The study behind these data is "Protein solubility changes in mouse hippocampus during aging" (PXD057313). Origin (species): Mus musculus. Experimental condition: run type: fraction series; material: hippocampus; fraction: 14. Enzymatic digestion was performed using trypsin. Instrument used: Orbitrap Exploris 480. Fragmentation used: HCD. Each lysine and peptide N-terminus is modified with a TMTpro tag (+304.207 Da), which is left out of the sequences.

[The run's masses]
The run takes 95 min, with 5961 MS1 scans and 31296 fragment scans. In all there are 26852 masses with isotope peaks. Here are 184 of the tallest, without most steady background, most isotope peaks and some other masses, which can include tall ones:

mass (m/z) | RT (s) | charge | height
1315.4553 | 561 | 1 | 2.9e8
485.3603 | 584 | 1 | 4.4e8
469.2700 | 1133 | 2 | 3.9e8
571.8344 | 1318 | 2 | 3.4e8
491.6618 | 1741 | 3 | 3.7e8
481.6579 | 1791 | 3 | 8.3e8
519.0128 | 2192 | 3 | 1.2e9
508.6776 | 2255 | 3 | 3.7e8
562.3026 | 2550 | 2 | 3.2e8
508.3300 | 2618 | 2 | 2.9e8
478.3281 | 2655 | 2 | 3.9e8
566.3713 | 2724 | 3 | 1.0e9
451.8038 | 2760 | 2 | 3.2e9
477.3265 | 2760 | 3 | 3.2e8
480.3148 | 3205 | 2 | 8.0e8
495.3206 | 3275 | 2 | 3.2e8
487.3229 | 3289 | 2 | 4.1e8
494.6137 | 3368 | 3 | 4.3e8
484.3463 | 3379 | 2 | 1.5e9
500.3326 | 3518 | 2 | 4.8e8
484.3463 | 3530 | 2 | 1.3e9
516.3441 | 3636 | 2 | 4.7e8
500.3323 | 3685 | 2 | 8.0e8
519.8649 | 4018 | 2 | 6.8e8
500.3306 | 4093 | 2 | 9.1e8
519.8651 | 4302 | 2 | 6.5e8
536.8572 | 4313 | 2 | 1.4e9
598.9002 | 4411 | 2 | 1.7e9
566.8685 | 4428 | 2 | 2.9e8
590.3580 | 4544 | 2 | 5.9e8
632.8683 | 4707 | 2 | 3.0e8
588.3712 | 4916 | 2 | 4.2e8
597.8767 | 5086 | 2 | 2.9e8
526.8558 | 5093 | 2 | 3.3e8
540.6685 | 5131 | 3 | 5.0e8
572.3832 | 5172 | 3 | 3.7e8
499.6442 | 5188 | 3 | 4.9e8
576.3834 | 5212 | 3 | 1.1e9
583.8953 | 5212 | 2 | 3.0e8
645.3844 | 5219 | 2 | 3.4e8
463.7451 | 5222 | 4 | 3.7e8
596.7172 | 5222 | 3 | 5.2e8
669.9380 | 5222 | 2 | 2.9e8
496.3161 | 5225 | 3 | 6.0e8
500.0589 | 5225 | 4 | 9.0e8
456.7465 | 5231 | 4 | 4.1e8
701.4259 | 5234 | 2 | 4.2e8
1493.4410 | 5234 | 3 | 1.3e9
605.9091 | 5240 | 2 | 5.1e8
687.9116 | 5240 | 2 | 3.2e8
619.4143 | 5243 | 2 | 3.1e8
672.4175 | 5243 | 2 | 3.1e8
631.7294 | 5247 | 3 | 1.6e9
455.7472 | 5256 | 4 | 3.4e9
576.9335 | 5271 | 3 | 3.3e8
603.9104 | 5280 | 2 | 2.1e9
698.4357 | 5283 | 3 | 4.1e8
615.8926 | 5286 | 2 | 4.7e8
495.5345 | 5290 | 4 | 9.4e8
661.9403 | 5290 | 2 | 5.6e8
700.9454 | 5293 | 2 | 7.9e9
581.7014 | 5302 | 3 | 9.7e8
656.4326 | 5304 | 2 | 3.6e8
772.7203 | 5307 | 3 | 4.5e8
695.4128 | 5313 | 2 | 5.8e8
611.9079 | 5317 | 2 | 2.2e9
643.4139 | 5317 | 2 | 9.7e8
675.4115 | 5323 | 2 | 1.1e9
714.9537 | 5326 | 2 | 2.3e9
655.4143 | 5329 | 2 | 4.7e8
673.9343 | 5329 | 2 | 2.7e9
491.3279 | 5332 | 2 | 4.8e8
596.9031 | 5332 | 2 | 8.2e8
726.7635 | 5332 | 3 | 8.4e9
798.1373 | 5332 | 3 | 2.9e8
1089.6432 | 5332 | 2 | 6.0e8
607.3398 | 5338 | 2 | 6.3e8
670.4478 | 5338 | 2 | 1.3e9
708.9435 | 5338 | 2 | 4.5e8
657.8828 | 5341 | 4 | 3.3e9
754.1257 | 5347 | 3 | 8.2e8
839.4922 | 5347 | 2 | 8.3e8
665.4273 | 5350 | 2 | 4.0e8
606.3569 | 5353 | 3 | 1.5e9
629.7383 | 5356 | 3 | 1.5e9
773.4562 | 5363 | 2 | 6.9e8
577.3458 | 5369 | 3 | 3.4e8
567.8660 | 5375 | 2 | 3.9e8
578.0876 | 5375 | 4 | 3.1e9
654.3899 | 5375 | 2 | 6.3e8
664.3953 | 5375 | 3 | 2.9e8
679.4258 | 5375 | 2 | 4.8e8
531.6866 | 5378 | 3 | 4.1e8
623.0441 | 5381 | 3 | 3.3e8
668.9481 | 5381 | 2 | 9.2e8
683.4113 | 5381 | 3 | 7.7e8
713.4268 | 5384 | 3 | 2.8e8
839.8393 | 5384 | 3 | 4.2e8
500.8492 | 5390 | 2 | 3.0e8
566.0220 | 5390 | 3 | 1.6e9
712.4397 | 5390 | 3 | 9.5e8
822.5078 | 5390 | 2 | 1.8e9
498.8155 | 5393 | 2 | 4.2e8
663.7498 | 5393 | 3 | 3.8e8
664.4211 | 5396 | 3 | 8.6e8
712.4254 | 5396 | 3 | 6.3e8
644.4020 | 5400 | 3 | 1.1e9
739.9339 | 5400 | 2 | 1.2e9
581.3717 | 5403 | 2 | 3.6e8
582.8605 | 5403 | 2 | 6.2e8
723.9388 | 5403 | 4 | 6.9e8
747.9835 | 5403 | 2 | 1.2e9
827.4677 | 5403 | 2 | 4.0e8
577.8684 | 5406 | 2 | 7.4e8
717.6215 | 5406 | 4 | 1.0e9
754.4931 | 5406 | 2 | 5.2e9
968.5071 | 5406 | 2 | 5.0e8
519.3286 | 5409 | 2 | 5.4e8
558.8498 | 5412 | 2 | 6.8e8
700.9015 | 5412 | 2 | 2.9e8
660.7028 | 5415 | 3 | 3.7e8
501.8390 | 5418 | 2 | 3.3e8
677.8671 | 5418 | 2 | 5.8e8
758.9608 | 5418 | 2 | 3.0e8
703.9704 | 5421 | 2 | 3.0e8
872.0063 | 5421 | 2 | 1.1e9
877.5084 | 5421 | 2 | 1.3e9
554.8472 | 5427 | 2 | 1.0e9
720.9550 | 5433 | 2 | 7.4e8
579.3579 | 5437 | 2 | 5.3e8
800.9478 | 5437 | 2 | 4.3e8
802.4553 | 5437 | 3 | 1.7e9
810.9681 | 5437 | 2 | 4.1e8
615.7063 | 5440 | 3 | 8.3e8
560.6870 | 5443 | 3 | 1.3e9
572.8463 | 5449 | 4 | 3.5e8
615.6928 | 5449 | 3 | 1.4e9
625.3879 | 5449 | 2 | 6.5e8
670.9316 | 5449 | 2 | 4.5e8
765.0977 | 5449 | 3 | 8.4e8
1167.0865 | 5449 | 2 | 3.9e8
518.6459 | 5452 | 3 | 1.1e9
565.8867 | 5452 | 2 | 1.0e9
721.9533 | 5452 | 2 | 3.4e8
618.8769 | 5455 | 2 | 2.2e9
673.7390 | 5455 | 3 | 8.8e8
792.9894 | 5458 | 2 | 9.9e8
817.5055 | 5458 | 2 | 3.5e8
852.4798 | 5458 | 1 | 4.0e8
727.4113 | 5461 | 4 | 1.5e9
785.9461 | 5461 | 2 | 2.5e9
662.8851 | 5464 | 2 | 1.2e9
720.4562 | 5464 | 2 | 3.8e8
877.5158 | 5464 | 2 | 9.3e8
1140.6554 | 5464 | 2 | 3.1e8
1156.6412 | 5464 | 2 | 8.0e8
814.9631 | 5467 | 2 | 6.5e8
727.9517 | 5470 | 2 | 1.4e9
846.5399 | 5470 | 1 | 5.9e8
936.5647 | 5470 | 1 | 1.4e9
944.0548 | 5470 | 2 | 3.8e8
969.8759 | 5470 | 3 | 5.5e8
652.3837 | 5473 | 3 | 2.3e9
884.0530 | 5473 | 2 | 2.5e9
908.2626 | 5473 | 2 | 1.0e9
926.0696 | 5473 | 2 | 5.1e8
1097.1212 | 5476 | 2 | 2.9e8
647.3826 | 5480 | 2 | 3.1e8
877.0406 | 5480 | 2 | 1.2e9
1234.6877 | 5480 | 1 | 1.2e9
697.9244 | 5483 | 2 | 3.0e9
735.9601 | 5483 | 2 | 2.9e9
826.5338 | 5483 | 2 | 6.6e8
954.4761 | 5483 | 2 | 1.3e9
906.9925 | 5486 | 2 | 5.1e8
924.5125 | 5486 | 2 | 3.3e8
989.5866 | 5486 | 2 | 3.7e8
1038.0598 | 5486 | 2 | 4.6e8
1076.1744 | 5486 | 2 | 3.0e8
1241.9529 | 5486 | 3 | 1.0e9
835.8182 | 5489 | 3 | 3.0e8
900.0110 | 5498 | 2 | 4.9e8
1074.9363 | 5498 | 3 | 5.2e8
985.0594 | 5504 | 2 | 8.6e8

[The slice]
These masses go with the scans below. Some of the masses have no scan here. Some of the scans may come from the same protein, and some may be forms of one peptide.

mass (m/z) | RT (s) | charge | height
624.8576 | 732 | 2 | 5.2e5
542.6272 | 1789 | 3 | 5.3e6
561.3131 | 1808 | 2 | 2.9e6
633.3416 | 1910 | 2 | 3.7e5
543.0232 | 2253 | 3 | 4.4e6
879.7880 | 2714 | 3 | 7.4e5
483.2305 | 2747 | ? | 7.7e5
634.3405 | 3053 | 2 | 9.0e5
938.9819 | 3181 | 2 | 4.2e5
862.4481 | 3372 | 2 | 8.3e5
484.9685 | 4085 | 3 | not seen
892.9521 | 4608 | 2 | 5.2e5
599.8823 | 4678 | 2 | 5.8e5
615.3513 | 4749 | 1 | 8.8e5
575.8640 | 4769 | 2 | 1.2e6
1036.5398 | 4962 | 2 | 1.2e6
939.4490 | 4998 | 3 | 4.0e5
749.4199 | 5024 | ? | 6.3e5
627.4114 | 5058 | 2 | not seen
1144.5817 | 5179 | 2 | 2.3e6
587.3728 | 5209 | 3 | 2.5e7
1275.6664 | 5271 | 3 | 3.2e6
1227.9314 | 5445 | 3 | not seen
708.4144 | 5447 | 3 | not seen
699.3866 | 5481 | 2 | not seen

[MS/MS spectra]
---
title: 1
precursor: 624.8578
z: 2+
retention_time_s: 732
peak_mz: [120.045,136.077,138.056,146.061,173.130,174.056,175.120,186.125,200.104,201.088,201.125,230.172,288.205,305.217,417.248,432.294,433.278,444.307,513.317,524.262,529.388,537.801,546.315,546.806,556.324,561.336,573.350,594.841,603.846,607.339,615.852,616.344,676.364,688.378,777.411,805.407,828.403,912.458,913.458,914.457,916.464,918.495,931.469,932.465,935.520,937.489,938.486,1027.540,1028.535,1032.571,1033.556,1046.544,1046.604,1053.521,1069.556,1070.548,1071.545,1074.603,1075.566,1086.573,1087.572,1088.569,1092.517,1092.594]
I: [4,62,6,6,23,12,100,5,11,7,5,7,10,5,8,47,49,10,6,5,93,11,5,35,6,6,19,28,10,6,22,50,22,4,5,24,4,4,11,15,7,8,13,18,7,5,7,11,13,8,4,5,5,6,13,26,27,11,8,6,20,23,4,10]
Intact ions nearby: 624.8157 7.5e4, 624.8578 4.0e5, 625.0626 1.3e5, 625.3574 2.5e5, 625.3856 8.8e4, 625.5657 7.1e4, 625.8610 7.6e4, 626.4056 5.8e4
Peak identities: y1 +R at 175.120 | y3 +IR at 444.307 | y4 +E at 573.350 | y5 +D at 688.378 | b1 +Q at 433.278 | b2 +Q at 561.336 | b3 +D at 676.364 | b4 +E at 805.407 | b5 +I at 918.495 | b6 +R at 1074.603 | b6^2 at 537.801 | y4-NH3 at 556.324 | a4 at 777.411 | a6 at 1046.604 | prec-H2O^2 at 615.852 | prec-NH3^2 at 616.344 | whole tag at 305.217
Proposed peptides:
1. QQDEIRR | good, 95%

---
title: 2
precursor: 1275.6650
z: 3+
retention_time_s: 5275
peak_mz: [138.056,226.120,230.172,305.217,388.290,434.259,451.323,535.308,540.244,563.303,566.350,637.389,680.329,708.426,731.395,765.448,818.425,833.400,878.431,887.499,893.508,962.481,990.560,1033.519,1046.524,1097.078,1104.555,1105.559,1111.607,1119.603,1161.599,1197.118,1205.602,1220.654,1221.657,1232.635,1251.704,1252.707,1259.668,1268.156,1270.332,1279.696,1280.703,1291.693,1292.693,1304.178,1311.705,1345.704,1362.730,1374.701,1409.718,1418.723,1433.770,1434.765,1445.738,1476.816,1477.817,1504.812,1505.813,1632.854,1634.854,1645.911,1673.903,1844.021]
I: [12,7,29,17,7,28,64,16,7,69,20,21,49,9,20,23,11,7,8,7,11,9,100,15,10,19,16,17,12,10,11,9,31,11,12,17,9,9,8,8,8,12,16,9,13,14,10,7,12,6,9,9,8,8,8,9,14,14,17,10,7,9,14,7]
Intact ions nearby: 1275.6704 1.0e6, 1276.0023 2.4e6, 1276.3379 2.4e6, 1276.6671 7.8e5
Peak identities: y1 +K at 451.323 | y2 +D at 566.350 | y3 +A at 637.389 | y4 +A at 708.426 | y5 +G at 765.448 | y7 +GA at 893.508 | y8 +P at 990.560 | y9 +E at 1119.603 | y10 +T at 1220.654 | y11 +A at 1291.693 | y12 +A at 1362.730 | y13 +A at 1433.770 | y14 +A at 1504.812 | b1 +E at 434.259 | b2 +E at 563.303 | b4 +PA at 731.395 | b5 +S at 818.425 | b7 +GS at 962.481 | b8 +A at 1033.519 | b9 +A at 1104.555 | b10 +T at 1205.602 | y12-NH3 at 1345.704 | b24-NH3^2 at 1409.718 | a2 at 535.308 | PGA internal at 226.120 | whole tag at 305.217 | b9 13C at 1105.559 | y10 13C at 1221.657 | y11 13C at 1292.693 | y13 13C at 1434.765 | y14 13C at 1505.813
Proposed peptides:
1. EEPASGSAATPAAAEKDEAAAATEPGAGAADK | firm, 99%

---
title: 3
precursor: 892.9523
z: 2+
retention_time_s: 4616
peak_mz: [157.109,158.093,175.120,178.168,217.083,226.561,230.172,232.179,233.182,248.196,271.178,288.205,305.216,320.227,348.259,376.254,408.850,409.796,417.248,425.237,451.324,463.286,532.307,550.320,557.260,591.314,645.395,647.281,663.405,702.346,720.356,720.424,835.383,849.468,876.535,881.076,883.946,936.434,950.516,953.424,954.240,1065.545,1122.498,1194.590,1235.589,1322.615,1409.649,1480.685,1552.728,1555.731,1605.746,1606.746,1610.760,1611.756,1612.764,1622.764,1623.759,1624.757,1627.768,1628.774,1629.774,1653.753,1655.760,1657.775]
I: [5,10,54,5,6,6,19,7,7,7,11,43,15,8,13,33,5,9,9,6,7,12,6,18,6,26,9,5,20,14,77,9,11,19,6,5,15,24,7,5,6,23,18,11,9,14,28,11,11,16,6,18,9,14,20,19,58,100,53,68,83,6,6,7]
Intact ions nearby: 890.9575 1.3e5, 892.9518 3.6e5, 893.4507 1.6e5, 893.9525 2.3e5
Peak identities: y1 +R at 175.120 | y2 +L at 288.205 | y3 +E at 417.248 | y5 +SS at 591.314 | y6 +E at 720.356 | y7 +D at 835.383 | y8 +T at 936.434 | y10 +GE at 1122.498 | y11 +L at 1235.589 | y12 +S at 1322.615 | y13 +S at 1409.649 | b1 +A at 376.254 | b2 +S at 463.286 | b3 +S at 550.320 | b4 +L at 663.405 | b5 +G at 720.424 | b6 +E at 849.468 | b7 +T at 950.516 | b8 +D at 1065.545 | b9 +E at 1194.590 | y1-H2O at 157.109 | y1-NH3 at 158.093 | y2-NH3 at 271.178 | y6-H2O at 702.346 | b3-H2O at 532.307 | b4-H2O at 645.395 | a1 at 348.259 | prec-H2O^2 at 883.946 | TD internal at 217.083 | whole tag at 305.216
Proposed peptides:
1. ASSLGETDESSELR | firm, 99%

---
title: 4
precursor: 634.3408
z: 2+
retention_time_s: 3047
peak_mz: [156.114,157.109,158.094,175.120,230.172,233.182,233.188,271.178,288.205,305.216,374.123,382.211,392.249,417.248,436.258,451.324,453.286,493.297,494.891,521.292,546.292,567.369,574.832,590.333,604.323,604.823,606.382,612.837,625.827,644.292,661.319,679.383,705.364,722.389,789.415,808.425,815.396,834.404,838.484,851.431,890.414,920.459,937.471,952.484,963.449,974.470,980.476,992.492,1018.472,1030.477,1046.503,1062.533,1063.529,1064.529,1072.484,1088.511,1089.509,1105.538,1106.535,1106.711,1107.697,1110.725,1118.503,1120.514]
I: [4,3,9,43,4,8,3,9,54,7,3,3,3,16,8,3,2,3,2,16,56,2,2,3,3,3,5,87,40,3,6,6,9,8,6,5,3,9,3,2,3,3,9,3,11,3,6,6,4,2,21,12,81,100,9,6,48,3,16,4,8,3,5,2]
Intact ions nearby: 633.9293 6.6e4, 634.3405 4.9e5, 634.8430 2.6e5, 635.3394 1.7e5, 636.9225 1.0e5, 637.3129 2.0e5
Peak identities: y1 +R at 175.120 | y2 +I at 288.205 | y3 +E at 417.248 | y4 +E at 546.292 | b1 +S at 392.249 | b4 +MAQ at 722.389 | b5 +E at 851.431 | b6 +E at 980.476 | y1-H2O at 157.109 | y1-NH3 at 158.094 | y2-NH3 at 271.178 | b4-NH3 at 705.364 | b5-NH3 at 834.404 | b6-NH3 at 963.449 | a6 at 952.484 | prec-NH3^2 at 625.827 | whole tag at 305.216
Proposed peptides:
1. SMAQEEIR | good, 95%

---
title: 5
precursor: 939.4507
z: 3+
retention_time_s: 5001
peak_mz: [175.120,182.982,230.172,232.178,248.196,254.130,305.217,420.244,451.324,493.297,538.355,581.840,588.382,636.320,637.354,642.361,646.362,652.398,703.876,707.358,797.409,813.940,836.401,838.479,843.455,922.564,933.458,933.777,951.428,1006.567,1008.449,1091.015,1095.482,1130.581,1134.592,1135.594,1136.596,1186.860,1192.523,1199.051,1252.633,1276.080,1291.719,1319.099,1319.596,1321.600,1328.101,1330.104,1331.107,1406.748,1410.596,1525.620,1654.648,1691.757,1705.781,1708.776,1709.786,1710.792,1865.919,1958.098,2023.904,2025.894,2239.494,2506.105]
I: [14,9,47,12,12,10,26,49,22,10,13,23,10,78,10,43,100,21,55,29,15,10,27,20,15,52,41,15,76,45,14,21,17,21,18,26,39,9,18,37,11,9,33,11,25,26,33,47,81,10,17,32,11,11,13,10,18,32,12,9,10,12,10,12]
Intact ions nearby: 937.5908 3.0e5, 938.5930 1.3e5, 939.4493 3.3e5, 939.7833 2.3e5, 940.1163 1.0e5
Peak identities: y1 +K at 451.324 | y2 +S at 538.355 | y3 +N at 652.398 | y4 +W at 838.479 | y6 +PA at 1006.567 | y7^2 +R at 581.840 | y8 +E at 1291.719 | y8^2 at 646.362 | y9 +D at 1406.748 | y9^2 at 703.876 | y14 at 1865.919 | y14^2 at 933.458 | y17^2 +AED at 1091.015 | y19^2 +TD at 1199.051 | b1 +D at 420.244 | b3 +TD at 636.320 | b4 +A at 707.358 | b5 +E at 836.401 | b6 +D at 951.428 | b7 +G at 1008.449 | b8 +S at 1095.482 | b11 +EAD at 1410.596 | b12 +D at 1525.620 | y8-H2O^2 at 637.354 | a2 at 493.297 | prec-NH3^3 at 933.777 | whole tag at 305.217
Proposed peptides:
1. DTDAEDGSEADDERPAWNSK | firm, 99%

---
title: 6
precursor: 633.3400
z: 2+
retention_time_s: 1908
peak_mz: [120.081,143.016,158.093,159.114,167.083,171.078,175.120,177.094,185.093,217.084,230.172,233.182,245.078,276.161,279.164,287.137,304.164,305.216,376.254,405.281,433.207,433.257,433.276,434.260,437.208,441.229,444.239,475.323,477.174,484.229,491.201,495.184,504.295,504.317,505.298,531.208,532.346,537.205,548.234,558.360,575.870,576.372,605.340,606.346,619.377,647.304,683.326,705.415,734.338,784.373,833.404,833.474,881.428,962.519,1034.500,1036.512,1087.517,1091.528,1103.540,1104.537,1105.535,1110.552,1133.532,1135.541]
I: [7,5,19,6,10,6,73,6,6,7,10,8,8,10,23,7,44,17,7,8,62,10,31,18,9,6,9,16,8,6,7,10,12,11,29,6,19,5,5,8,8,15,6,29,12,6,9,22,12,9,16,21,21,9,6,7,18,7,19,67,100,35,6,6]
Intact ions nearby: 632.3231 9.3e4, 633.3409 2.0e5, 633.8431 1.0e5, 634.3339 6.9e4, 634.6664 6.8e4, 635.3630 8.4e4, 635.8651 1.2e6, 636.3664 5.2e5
Peak identities: y1 +R at 175.120 | y2 +E at 304.164 | y3 +E at 433.207 | y4 +D at 548.234 | y5 +V at 647.304 | y6 +S at 734.338 | y7 +V at 833.404 | b1 +Q at 433.276 | b2 +V at 532.346 | b3 +S at 619.377 | b5 +VD at 833.474 | b6 +E at 962.519 | y1-NH3 at 158.093 | y2-NH3 at 287.137 | y4-NH3 at 531.208 | a1 at 405.281 | whole tag at 305.216
Proposed peptides:
1. QVSVDEER | firm, 99%

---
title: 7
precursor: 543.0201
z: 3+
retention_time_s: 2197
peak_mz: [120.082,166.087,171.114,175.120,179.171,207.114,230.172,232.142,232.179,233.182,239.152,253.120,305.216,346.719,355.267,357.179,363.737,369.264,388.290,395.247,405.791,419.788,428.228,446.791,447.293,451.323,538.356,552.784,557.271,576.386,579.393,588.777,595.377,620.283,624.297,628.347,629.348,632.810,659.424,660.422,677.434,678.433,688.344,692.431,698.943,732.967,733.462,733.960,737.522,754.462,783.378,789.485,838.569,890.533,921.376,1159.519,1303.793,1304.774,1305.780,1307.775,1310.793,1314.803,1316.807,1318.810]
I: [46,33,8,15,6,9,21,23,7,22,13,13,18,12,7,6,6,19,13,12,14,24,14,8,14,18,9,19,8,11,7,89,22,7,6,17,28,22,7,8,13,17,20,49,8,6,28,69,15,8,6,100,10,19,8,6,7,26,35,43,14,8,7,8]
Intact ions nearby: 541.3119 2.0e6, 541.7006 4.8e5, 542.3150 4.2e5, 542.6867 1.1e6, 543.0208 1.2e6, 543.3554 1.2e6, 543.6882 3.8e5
Peak identities: y1 +K at 451.323 | y2 +S at 538.356 | y3 +G at 595.377 | y4 +P at 692.431 | y4^2 at 346.719 | y5 +P at 789.485 | y5^2 at 395.247 | y6 +T at 890.533 | b1 +K at 737.522 | b1^2 at 369.264 | b2 +T at 838.569 | b2^2 at 419.788 | whole tag at 305.216
Proposed peptides:
1. KTPPGSK | firm, 99%

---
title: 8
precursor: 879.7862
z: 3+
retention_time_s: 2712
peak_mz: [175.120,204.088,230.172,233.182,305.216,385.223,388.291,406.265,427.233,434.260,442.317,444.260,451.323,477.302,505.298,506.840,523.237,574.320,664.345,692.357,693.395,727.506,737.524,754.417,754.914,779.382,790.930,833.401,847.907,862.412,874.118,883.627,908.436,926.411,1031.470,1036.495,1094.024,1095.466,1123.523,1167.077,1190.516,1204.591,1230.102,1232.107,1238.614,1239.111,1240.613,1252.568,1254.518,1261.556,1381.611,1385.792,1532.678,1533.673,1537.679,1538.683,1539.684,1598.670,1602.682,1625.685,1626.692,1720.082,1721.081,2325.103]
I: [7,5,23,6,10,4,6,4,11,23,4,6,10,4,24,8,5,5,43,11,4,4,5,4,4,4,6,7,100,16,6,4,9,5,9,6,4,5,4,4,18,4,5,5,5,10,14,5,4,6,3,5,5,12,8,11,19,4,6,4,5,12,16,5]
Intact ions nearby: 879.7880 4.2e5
Peak identities: y1 +K at 451.323 | y2 +K at 883.627 | y2^2 at 442.317 | y3^2 +E at 506.840 | y6 +EED at 1385.792 | y6^2 at 693.395 | b5 at 692.357 | b7 +SE at 908.436 | b8 +Q at 1036.495 | b9 +S at 1123.523 | b10 +E at 1252.568 | b11 +E at 1381.611 | b13 +ED at 1625.685 | b15^2 +EK at 1094.024 | prec-NH3^3 at 874.118 | whole tag at 305.216 | b13 13C at 1626.692
Proposed peptides:
1. GGGSESEQSEEEDEKK | good, 90%

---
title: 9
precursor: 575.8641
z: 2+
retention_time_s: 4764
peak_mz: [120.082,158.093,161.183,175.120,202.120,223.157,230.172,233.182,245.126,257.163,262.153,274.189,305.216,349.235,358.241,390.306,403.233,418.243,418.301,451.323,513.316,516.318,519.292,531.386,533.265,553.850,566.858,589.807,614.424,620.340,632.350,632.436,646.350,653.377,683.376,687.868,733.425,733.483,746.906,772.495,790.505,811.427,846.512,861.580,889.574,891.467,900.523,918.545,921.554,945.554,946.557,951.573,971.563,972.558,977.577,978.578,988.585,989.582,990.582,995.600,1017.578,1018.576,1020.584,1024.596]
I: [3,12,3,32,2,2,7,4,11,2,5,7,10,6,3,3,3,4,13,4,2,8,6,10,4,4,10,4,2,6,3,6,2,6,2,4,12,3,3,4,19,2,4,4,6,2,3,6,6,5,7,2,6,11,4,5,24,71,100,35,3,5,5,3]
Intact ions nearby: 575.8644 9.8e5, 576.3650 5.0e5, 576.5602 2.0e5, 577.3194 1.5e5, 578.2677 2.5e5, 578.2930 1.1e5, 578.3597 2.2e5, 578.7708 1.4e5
Peak identities: y1 +R at 175.120 | y2 +S at 262.153 | y4 +GV at 418.243 | y5 +T at 519.292 | y6 +T at 620.340 | y7 +L at 733.425 | b1 +L at 418.301 | b2 +L at 531.386 | b3 +T at 632.436 | b4 +T at 733.483 | b5 +G at 790.505 | b6 +V at 889.574 | y1-NH3 at 158.093 | y2-NH3 at 245.126 | b3-H2O at 614.424 | b5-H2O at 772.495 | a1 at 390.306 | a6 at 861.580 | prec-H2O^2 at 566.858 | whole tag at 305.216
Proposed peptides:
1. LLTTGVSR | firm, 99%

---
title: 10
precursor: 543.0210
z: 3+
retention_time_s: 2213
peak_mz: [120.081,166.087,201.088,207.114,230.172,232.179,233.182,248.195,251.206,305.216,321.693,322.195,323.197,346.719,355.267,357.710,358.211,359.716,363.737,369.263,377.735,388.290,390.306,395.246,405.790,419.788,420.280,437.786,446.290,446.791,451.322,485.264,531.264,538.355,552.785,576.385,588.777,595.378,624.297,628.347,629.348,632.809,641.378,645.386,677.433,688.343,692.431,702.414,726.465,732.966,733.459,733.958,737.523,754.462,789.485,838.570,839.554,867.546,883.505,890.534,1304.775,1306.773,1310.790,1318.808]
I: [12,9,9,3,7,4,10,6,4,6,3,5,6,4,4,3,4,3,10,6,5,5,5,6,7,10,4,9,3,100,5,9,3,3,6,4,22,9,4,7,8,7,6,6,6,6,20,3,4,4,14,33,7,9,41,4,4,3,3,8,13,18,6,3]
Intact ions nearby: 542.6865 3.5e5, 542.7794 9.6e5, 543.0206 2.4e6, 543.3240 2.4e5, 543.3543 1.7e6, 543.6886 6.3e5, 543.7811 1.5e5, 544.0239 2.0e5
The same precursor as scan 7 and at about the same time. Shared peaks include that scan's y1, y2, y3, y4, y4^2, y5, y5^2 and y6.
Peak identities: y1 +K at 451.322 | y2 +S at 538.355 | y3 +G at 595.378 | y4 +P at 692.431 | y4^2 at 346.719 | y5 +P at 789.485 | y5^2 at 395.246 | y6 +T at 890.534 | b1 +K at 737.523 | b1^2 at 369.263 | b2 +T at 838.570 | b2^2 at 419.788 | whole tag at 305.216
Proposed peptides:
1. KTPPGSK | firm, 99%

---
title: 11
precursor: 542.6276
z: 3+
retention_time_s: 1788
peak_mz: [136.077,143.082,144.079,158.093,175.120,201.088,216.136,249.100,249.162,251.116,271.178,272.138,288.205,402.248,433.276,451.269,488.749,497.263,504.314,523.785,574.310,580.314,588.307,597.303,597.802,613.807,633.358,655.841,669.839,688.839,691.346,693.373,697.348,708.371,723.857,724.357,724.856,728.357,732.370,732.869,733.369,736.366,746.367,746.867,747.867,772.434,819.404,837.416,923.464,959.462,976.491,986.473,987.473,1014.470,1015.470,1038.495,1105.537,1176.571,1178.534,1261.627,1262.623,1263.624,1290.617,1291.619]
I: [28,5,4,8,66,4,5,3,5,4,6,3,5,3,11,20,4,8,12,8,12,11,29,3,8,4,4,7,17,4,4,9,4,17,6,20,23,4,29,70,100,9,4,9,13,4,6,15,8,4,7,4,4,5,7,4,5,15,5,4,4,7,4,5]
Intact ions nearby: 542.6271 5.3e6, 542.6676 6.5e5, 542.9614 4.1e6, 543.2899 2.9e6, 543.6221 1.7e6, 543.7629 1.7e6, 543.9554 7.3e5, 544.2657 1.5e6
Peak identities: y1 +R at 175.120 | y2 +I at 288.205 | y3 +Y at 451.269 | y4 +E at 580.314 | y5 +Q at 708.371 | y6 +E at 837.416 | y7^2 +R at 497.263 | y9^2 +AE at 597.303 | b1 +Q at 433.276 | b2 +A at 504.314 | b3 +E at 633.358 | b6^2 +REQ at 523.785 | b7^2 +E at 588.307 | b8^2 +Y at 669.839 | y1-NH3 at 158.093 | y2-NH3 at 271.178 | y5-NH3 at 691.346 | y6-H2O at 819.404 | y7-NH3 at 976.491 | y7-NH3^2 at 488.749 | y8-NH3 at 1105.537 | y9-NH3 at 1176.571 | b4-NH3 at 772.434 | AE internal at 201.088 | Y immonium at 136.077
Proposed peptides:
1. QAEREQEYIR | firm, 99%
Looks chimeric with: ERDTEYQLNR, charge 3, m/z 543.29; its peaks: y3 at 402.248 | y5 at 693.373 | y7 at 923.464 | y8 at 1038.495

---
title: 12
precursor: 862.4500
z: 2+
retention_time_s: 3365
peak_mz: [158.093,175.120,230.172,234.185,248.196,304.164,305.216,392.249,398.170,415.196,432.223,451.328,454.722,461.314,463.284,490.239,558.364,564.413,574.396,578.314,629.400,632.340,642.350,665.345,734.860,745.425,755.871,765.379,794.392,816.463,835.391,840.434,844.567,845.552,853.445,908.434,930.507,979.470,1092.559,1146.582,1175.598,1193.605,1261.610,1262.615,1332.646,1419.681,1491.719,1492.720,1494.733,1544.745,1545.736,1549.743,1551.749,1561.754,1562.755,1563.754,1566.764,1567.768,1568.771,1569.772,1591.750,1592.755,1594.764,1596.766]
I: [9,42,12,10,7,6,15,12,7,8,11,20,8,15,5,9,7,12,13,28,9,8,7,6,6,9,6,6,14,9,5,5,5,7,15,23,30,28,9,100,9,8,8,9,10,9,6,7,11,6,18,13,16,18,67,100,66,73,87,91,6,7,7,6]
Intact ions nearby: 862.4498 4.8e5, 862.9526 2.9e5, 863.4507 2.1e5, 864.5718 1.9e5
Peak identities: y1 +R at 175.120 | y2 +E at 304.164 | y3 +Q at 432.223 | y5 +TV at 632.340 | y6 +L at 745.425 | y7 +A at 816.463 | y8 +N at 930.507 | y10 +SE at 1146.582 | y11 +D at 1261.610 | y12 +A at 1332.646 | b1 +S at 392.249 | b2 +A at 463.284 | b3 +D at 578.314 | b4 +S at 665.345 | b5 +E at 794.392 | b6 +N at 908.434 | b7 +A at 979.470 | b8 +L at 1092.559 | b9 +T at 1193.605 | y1-NH3 at 158.093 | y3-NH3 at 415.196 | b9-H2O at 1175.598 | prec-H2O^2 at 853.445 | whole tag at 305.216 | y11 13C at 1262.615
Proposed peptides:
1. SADSENALTVQER | firm, 99%

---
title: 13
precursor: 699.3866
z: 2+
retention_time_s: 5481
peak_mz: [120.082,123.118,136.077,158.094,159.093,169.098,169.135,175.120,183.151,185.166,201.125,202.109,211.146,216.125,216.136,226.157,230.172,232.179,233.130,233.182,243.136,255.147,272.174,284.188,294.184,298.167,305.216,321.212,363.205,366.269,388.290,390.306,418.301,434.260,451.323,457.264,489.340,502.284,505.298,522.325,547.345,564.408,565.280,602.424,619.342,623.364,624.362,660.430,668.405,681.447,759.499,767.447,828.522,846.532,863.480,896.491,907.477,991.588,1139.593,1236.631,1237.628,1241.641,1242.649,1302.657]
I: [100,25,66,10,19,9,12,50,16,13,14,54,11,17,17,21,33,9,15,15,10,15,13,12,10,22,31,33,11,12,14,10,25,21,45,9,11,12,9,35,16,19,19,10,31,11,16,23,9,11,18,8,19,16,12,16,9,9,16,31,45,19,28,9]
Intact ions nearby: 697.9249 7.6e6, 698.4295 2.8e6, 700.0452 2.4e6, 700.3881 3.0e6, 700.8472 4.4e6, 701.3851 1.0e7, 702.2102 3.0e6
Peak identities: y1 +R at 175.120 | y2 +P at 272.174 | y4 +VM at 502.284 | y7 +YLE at 907.477 | b3 +WYL at 767.447 | b4 +E at 896.491 | y1-NH3 at 158.094 | y2-NH3 at 255.147 | y4-NH3^2 at 243.136 | Y immonium at 136.077 | W immonium at 159.093 | whole tag at 305.216
Proposed peptides:
1. WYLEVMPR | firm, 98%

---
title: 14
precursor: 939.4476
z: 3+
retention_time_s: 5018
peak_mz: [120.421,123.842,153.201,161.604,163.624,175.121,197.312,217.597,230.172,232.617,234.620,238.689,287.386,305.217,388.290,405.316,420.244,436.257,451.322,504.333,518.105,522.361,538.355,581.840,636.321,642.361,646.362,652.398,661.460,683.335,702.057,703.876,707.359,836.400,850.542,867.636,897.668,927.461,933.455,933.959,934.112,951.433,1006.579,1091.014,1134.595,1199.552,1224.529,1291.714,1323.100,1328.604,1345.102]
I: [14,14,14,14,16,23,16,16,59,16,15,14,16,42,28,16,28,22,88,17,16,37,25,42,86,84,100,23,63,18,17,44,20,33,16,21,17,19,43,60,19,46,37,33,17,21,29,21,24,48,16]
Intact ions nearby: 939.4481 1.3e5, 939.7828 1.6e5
Same precursor as scan 5 and at about the same time. Shared peaks include scan 5's y3, y6, y7^2, y8, y8^2, y9^2, y14^2 and y17^2.
Peak identities: y1 +K at 451.322 | y2 +S at 538.355 | y3 +N at 652.398 | y6 +PAW at 1006.579 | y7^2 +R at 581.840 | y8 +E at 1291.714 | y8^2 at 646.362 | y9^2 +D at 703.876 | y14^2 at 933.455 | y17^2 +AED at 1091.014 | b1 +D at 420.244 | b3 +TD at 636.321 | b4 +A at 707.359 | b5 +E at 836.400 | b6 +D at 951.433 | b9 +GSE at 1224.529 | whole tag at 305.217 | y14^2 13C at 933.959
Proposed peptides:
1. DTDAEDGSEADDERPAWNSK | firm, 99%

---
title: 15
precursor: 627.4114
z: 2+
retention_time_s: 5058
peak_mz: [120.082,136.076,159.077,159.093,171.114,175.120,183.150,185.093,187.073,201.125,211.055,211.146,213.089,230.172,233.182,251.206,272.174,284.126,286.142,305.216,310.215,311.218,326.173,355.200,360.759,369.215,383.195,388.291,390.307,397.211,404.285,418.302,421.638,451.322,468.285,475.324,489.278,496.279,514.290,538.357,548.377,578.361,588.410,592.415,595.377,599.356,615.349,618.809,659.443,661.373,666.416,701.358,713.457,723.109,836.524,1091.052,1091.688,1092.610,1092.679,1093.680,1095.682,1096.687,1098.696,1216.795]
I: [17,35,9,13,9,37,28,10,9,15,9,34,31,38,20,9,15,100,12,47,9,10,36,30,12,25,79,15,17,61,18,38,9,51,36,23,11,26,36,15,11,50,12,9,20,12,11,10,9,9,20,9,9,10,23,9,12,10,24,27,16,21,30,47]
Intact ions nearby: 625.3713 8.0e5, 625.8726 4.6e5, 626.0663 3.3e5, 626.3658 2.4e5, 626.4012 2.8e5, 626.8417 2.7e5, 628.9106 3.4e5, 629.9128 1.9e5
Peak identities: y1 +K at 451.322 | y2 +S at 538.357 | y3 +G at 595.377 | y4 +A at 666.416 | y6 +GI at 836.524 | b1 +I at 418.302 | b2 +G at 475.324 | b3 +I at 588.410 | b4 +A at 659.443 | a1 at 390.307 | whole tag at 305.216
Proposed peptides:
1. IGIAGSK | firm, 98%

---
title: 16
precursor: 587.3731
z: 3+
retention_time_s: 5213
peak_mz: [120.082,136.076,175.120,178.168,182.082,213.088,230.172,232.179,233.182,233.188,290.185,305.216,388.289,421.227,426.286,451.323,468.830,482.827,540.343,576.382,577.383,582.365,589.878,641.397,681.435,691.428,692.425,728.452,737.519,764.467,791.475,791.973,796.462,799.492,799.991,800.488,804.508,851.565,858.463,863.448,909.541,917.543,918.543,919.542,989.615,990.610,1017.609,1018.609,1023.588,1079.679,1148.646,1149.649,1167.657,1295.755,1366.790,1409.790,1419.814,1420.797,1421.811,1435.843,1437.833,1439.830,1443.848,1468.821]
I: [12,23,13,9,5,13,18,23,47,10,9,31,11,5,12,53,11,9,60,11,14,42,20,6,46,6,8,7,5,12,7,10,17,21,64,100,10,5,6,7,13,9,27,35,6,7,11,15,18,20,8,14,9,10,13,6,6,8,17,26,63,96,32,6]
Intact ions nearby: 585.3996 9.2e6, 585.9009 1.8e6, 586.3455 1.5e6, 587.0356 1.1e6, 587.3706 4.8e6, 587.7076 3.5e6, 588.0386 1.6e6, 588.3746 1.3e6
Peak identities: y1 +K at 451.323 | y2 +M at 582.365 | y3 +V at 681.435 | y4 +D at 796.462 | y5 +L at 909.541 | y6 +N at 1023.588 | b1 +K at 737.519 | b2 +N at 851.565 | b2^2 at 426.286 | b3^2 +L at 482.827 | b4 +D at 1079.679 | b4^2 at 540.343 | b5^2 +V at 589.878 | whole tag at 305.216
Proposed peptides:
1. KNLDVMK | firm, 99%

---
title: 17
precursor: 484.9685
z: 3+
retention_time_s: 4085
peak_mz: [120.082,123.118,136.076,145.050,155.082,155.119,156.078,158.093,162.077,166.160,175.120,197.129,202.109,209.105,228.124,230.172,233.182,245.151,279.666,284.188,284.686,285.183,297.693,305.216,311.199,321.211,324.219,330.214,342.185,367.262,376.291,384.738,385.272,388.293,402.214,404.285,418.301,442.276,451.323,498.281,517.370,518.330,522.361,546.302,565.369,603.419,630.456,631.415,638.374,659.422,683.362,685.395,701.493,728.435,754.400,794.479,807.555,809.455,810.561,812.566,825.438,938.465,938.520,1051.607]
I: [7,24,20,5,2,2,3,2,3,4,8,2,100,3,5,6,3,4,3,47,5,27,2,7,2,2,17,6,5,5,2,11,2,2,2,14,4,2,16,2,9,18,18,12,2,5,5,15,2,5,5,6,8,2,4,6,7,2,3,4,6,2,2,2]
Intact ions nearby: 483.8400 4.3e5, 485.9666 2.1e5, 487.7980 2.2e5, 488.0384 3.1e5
Peak identities: y1 +K at 451.323 | y2 +A at 522.361 | y3 +H at 659.422 | y3^2 at 330.214 | b1 +V at 404.285 | b2 +N at 518.330 | b3 +L at 631.415 | b4 +Y at 794.479 | a1 at 376.291 | a3 at 603.419 | Y immonium at 136.076 | whole tag at 305.216
Proposed peptides:
1. VNLYHAK | firm, 98%
Looks chimeric with: VLIAAHGNSLR, charge 3, m/z 485.63; its peaks: y1 at 175.120 | b2 at 517.370 | y5 at 546.302 | b3 at 630.456 | y6 at 683.362 | b4 at 701.493 | y7 at 754.400 | y8 at 825.438 | y9 at 938.520 | y10 at 1051.607

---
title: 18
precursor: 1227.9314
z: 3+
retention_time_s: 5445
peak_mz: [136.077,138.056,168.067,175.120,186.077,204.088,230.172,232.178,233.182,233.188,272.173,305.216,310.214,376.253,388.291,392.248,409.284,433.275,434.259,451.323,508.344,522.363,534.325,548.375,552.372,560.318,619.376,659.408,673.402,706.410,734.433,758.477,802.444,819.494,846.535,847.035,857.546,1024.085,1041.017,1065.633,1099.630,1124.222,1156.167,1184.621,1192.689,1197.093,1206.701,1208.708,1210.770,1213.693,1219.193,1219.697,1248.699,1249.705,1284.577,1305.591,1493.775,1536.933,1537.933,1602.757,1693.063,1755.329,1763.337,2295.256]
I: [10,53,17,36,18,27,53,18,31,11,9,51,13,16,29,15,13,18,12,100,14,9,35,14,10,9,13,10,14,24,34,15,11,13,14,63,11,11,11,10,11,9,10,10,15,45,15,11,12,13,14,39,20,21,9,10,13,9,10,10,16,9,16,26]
Peak identities: y1 +K at 451.323 | y8 at 1284.577 | b2 +GA at 433.275 | b3 +T at 534.325 | b10 at 1305.591 | b14^2 at 1041.017 | whole tag at 305.216
Proposed peptides:
1. GATPAEDDEDKDIDLFGSDEEEEDK | tentative, 60%

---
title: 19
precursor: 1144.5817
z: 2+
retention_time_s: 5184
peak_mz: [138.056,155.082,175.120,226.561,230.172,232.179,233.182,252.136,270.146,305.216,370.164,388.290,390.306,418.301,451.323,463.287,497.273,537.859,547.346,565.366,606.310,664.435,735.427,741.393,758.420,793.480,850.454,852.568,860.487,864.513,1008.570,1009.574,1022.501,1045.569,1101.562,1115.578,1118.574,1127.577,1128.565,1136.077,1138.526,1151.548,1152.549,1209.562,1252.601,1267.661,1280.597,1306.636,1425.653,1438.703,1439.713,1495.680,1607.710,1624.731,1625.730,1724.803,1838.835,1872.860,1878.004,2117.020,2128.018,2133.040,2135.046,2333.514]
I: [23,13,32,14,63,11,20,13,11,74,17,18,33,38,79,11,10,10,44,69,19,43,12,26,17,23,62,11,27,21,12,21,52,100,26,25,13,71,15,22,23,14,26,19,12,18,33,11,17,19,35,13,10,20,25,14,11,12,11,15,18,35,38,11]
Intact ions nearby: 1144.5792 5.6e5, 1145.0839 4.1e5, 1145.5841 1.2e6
Peak identities: y1 +K at 451.323 | y2 +N at 565.366 | y3 +V at 664.435 | y4 +E at 793.480 | y5 +A at 864.513 | y7 +GS at 1008.570 | y11 at 1438.703 | b1 +L at 418.301 | b2 +E at 547.346 | b4 +TS at 735.427 | b5 +D at 850.454 | b7 +GD at 1022.501 | b8 +E at 1151.548 | b9 +E at 1280.597 | b12 +GSA at 1495.680 | b13 +E at 1624.731 | y14-NH3 at 1724.803 | a1 at 390.306 | a9 at 1252.601 | prec-NH3^2 at 1136.077 | whole tag at 305.216 | b13 13C at 1625.730
Proposed peptides:
1. LETSDGDEEGSAEVNK | firm, 99%

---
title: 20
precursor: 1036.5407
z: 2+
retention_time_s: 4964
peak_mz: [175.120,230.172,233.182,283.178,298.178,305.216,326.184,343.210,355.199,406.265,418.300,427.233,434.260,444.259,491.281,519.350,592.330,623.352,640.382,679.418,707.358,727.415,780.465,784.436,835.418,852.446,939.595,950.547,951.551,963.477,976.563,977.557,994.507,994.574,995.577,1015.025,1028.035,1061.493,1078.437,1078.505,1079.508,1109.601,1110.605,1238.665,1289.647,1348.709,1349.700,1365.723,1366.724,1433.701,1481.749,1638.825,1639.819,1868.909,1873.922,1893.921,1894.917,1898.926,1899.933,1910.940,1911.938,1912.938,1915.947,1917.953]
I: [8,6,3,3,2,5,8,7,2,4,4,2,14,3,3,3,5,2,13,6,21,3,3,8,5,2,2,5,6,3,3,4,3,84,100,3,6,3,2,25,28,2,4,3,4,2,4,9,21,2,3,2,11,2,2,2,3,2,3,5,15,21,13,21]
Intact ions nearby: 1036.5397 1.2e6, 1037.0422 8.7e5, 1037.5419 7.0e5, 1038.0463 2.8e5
Peak identities: y1 +R at 175.120 | y3 +PA at 343.210 | y4 +T at 444.259 | y6 +PV at 640.382 | y7 +S at 727.415 | y8 +G at 784.436 | y10 +PI at 994.574 | y11 +D at 1109.601 | y13 +QQ at 1365.723 | y16 +GTD at 1638.825 | b1 +E at 434.260 | b2 +G at 491.281 | b3 +T at 592.330 | b4 +D at 707.358 | b5 +Q at 835.418 | b6 +Q at 963.477 | b7 +D at 1078.505 | y3-NH3 at 326.184 | y4-NH3 at 427.233 | y6-NH3 at 623.352 | y10-H2O at 976.563 | y10-NH3 at 977.557 | a1 at 406.265 | prec-NH3^2 at 1028.035 | PVT internal at 298.178 | PIGS internal at 355.199 | whole tag at 305.216 | y10 13C at 995.577 | b7 13C at 1079.508
Proposed peptides:
1. EGTDQQDPIGSPVTPAR | firm, 99%

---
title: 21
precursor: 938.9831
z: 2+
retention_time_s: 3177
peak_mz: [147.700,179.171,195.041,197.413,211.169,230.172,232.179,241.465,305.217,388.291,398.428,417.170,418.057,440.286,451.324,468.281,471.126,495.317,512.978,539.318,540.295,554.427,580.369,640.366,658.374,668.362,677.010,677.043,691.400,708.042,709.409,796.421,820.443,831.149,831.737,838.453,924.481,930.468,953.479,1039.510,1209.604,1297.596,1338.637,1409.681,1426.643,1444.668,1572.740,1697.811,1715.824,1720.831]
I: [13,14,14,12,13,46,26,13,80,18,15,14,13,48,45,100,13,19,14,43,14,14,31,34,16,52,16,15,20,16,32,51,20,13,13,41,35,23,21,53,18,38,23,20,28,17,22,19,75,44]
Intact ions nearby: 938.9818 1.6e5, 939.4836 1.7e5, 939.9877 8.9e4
Peak identities: y1 +K at 451.324 | y2 +E at 580.369 | y3 +E at 709.409 | y4 +E at 838.453 | y5 +D at 953.479 | y7 +QQ at 1209.604 | y8 +E at 1338.637 | y9 +A at 1409.681 | b1 +Y at 468.281 | b2 +A at 539.318 | b3 +E at 668.362 | b4 +Q at 796.421 | b5 +Q at 924.481 | b6 +D at 1039.510 | b8 +EE at 1297.596 | b9 +E at 1426.643 | y3-H2O at 691.400 | y4-H2O at 820.443 | a1 at 440.286 | a3 at 640.366 | prec-NH3^2 at 930.468 | whole tag at 305.217
Proposed peptides:
1. YAEQQDEEEK | firm, 99%

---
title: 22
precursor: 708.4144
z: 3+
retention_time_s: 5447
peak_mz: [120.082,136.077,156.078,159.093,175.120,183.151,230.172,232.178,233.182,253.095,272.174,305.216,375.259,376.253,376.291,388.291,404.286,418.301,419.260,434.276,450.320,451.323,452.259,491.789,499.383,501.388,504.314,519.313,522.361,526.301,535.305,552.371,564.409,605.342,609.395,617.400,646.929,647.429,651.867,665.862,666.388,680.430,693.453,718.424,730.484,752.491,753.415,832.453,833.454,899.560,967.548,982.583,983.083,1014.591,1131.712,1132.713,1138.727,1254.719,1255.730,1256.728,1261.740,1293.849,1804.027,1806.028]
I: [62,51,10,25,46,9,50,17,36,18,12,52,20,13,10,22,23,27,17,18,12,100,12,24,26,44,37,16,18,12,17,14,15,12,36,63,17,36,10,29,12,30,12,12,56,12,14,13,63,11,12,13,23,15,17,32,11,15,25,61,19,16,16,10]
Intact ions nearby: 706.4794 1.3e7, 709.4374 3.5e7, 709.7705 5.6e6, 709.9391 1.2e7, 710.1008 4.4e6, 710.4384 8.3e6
Peak identities: y1 +K at 451.323 | y2 +A at 522.361 | y3 +S at 609.395 | y4 +A at 680.430 | b1 +A at 376.253 | b2 +Q at 504.314 | b3 +I at 617.400 | b4 +I at 730.484 | b5^2 +H at 434.276 | b6^2 +D at 491.789 | b7^2 +S at 535.305 | b9^2 +FN at 665.862 | b7-H2O^2 at 526.301 | F immonium at 120.082 | whole tag at 305.216
Proposed peptides:
1. AQIIHDSFNLASAK | firm, 99%

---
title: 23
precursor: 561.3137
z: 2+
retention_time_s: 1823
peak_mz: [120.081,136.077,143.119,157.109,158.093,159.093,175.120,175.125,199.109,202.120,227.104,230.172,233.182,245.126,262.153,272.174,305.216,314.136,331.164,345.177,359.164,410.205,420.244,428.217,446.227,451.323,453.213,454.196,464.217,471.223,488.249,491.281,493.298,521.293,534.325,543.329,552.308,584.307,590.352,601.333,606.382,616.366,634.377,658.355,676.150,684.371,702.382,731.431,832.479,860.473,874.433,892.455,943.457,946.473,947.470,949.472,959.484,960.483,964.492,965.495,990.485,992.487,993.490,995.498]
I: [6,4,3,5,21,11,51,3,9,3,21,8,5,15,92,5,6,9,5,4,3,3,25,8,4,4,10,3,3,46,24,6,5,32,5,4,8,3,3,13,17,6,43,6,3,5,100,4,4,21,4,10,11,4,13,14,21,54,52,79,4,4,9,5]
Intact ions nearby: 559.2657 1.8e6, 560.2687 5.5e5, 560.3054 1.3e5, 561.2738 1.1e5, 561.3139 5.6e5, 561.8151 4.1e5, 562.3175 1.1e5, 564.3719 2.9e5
Peak identities: y1 +R at 175.120 | y2 +S at 262.153 | y4 +PE at 488.249 | y5 +L at 601.333 | y6 +T at 702.382 | b1 +D at 420.244 | b2 +T at 521.293 | b3 +L at 634.377 | b4 +P at 731.431 | b5 +E at 860.473 | y1-H2O at 157.109 | y1-NH3 at 158.093 | y2-NH3 at 245.126 | y4-NH3 at 471.223 | y5-NH3 at 584.307 | y6-H2O at 684.371 | b3-H2O at 616.366 | a2 at 493.298 | a3 at 606.382 | a5 at 832.479 | prec-H2O^2 at 552.308 | PE-CO internal at 199.109 | PE internal at 227.104 | PES internal at 314.136 | whole tag at 305.216
Proposed peptides:
1. DTLPESR | firm, 99%

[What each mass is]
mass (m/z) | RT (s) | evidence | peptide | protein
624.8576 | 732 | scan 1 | QQDEIRR | Coro2b
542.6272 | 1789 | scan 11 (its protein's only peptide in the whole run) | QAEREQEYIR | a variant or close relative of Mink1 (rests on one peptide)
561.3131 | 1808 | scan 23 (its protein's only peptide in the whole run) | DTLPESR | C3 (rests on one peptide)
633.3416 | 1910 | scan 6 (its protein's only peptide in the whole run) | QVSVDEER | Jph3 (rests on one peptide)
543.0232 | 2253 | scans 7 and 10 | KTPPGSK | Ap3b2
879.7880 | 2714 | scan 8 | GGGSESEQSEEEDEKK | Ap3b2
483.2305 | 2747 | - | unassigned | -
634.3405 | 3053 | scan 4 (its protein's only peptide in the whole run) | SMAQEEIR | Abca2 (rests on one peptide)
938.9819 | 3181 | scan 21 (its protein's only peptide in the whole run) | YAEQQDEEEK | Dhx29 (rests on one peptide)
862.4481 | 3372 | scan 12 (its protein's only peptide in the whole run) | SADSENALTVQER | Map3k3 (rests on one peptide)
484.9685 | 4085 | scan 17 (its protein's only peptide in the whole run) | VNLYHAK | Syt4 (rests on one peptide)
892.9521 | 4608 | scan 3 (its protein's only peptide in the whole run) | ASSLGETDESSELR | Pkn2 (rests on one peptide)
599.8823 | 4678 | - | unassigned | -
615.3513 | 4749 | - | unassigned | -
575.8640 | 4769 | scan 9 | LLTTGVSR | Coro2b
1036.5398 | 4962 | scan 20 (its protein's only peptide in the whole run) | EGTDQQDPIGSPVTPAR | Lrrc75a (rests on one peptide)
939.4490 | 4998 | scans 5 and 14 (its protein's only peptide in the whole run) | DTDAEDGSEADDERPAWNSK | Slc6a15 (rests on one peptide)
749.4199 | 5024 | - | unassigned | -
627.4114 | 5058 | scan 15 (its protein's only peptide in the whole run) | IGIAGSK | Nfat5 (rests on one peptide)
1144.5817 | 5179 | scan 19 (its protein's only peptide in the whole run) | LETSDGDEEGSAEVNK | Trpv2 (rests on one peptide)
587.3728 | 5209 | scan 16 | KNLDVMK | Nop56
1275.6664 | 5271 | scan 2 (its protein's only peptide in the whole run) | EEPASGSAATPAAAEKDEAAAATEPGAGAADK | Marcks (rests on one peptide)
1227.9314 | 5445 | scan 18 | GATPAEDDEDKDIDLFGSDEEEEDK (uncertain) | Eef1d, if the peptide is right
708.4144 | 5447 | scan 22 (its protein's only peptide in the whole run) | AQIIHDSFNLASAK | Anpep (rests on one peptide)
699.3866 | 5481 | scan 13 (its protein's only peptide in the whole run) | WYLEVMPR | Dgkg (rests on one peptide)

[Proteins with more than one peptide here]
- Scans 1 and 9: 2 peptides of Coronin-2B (Coro2b, Q8BH44). These scans cover residues 237-244 and 445-451 of its 480 residues.
- Scans 7, 8 and 10: 2 peptides of AP-3 complex subunit beta-2 (Ap3b2, Q9JME5). These scans cover residues 728-743 and 792-798 of its 1082 residues.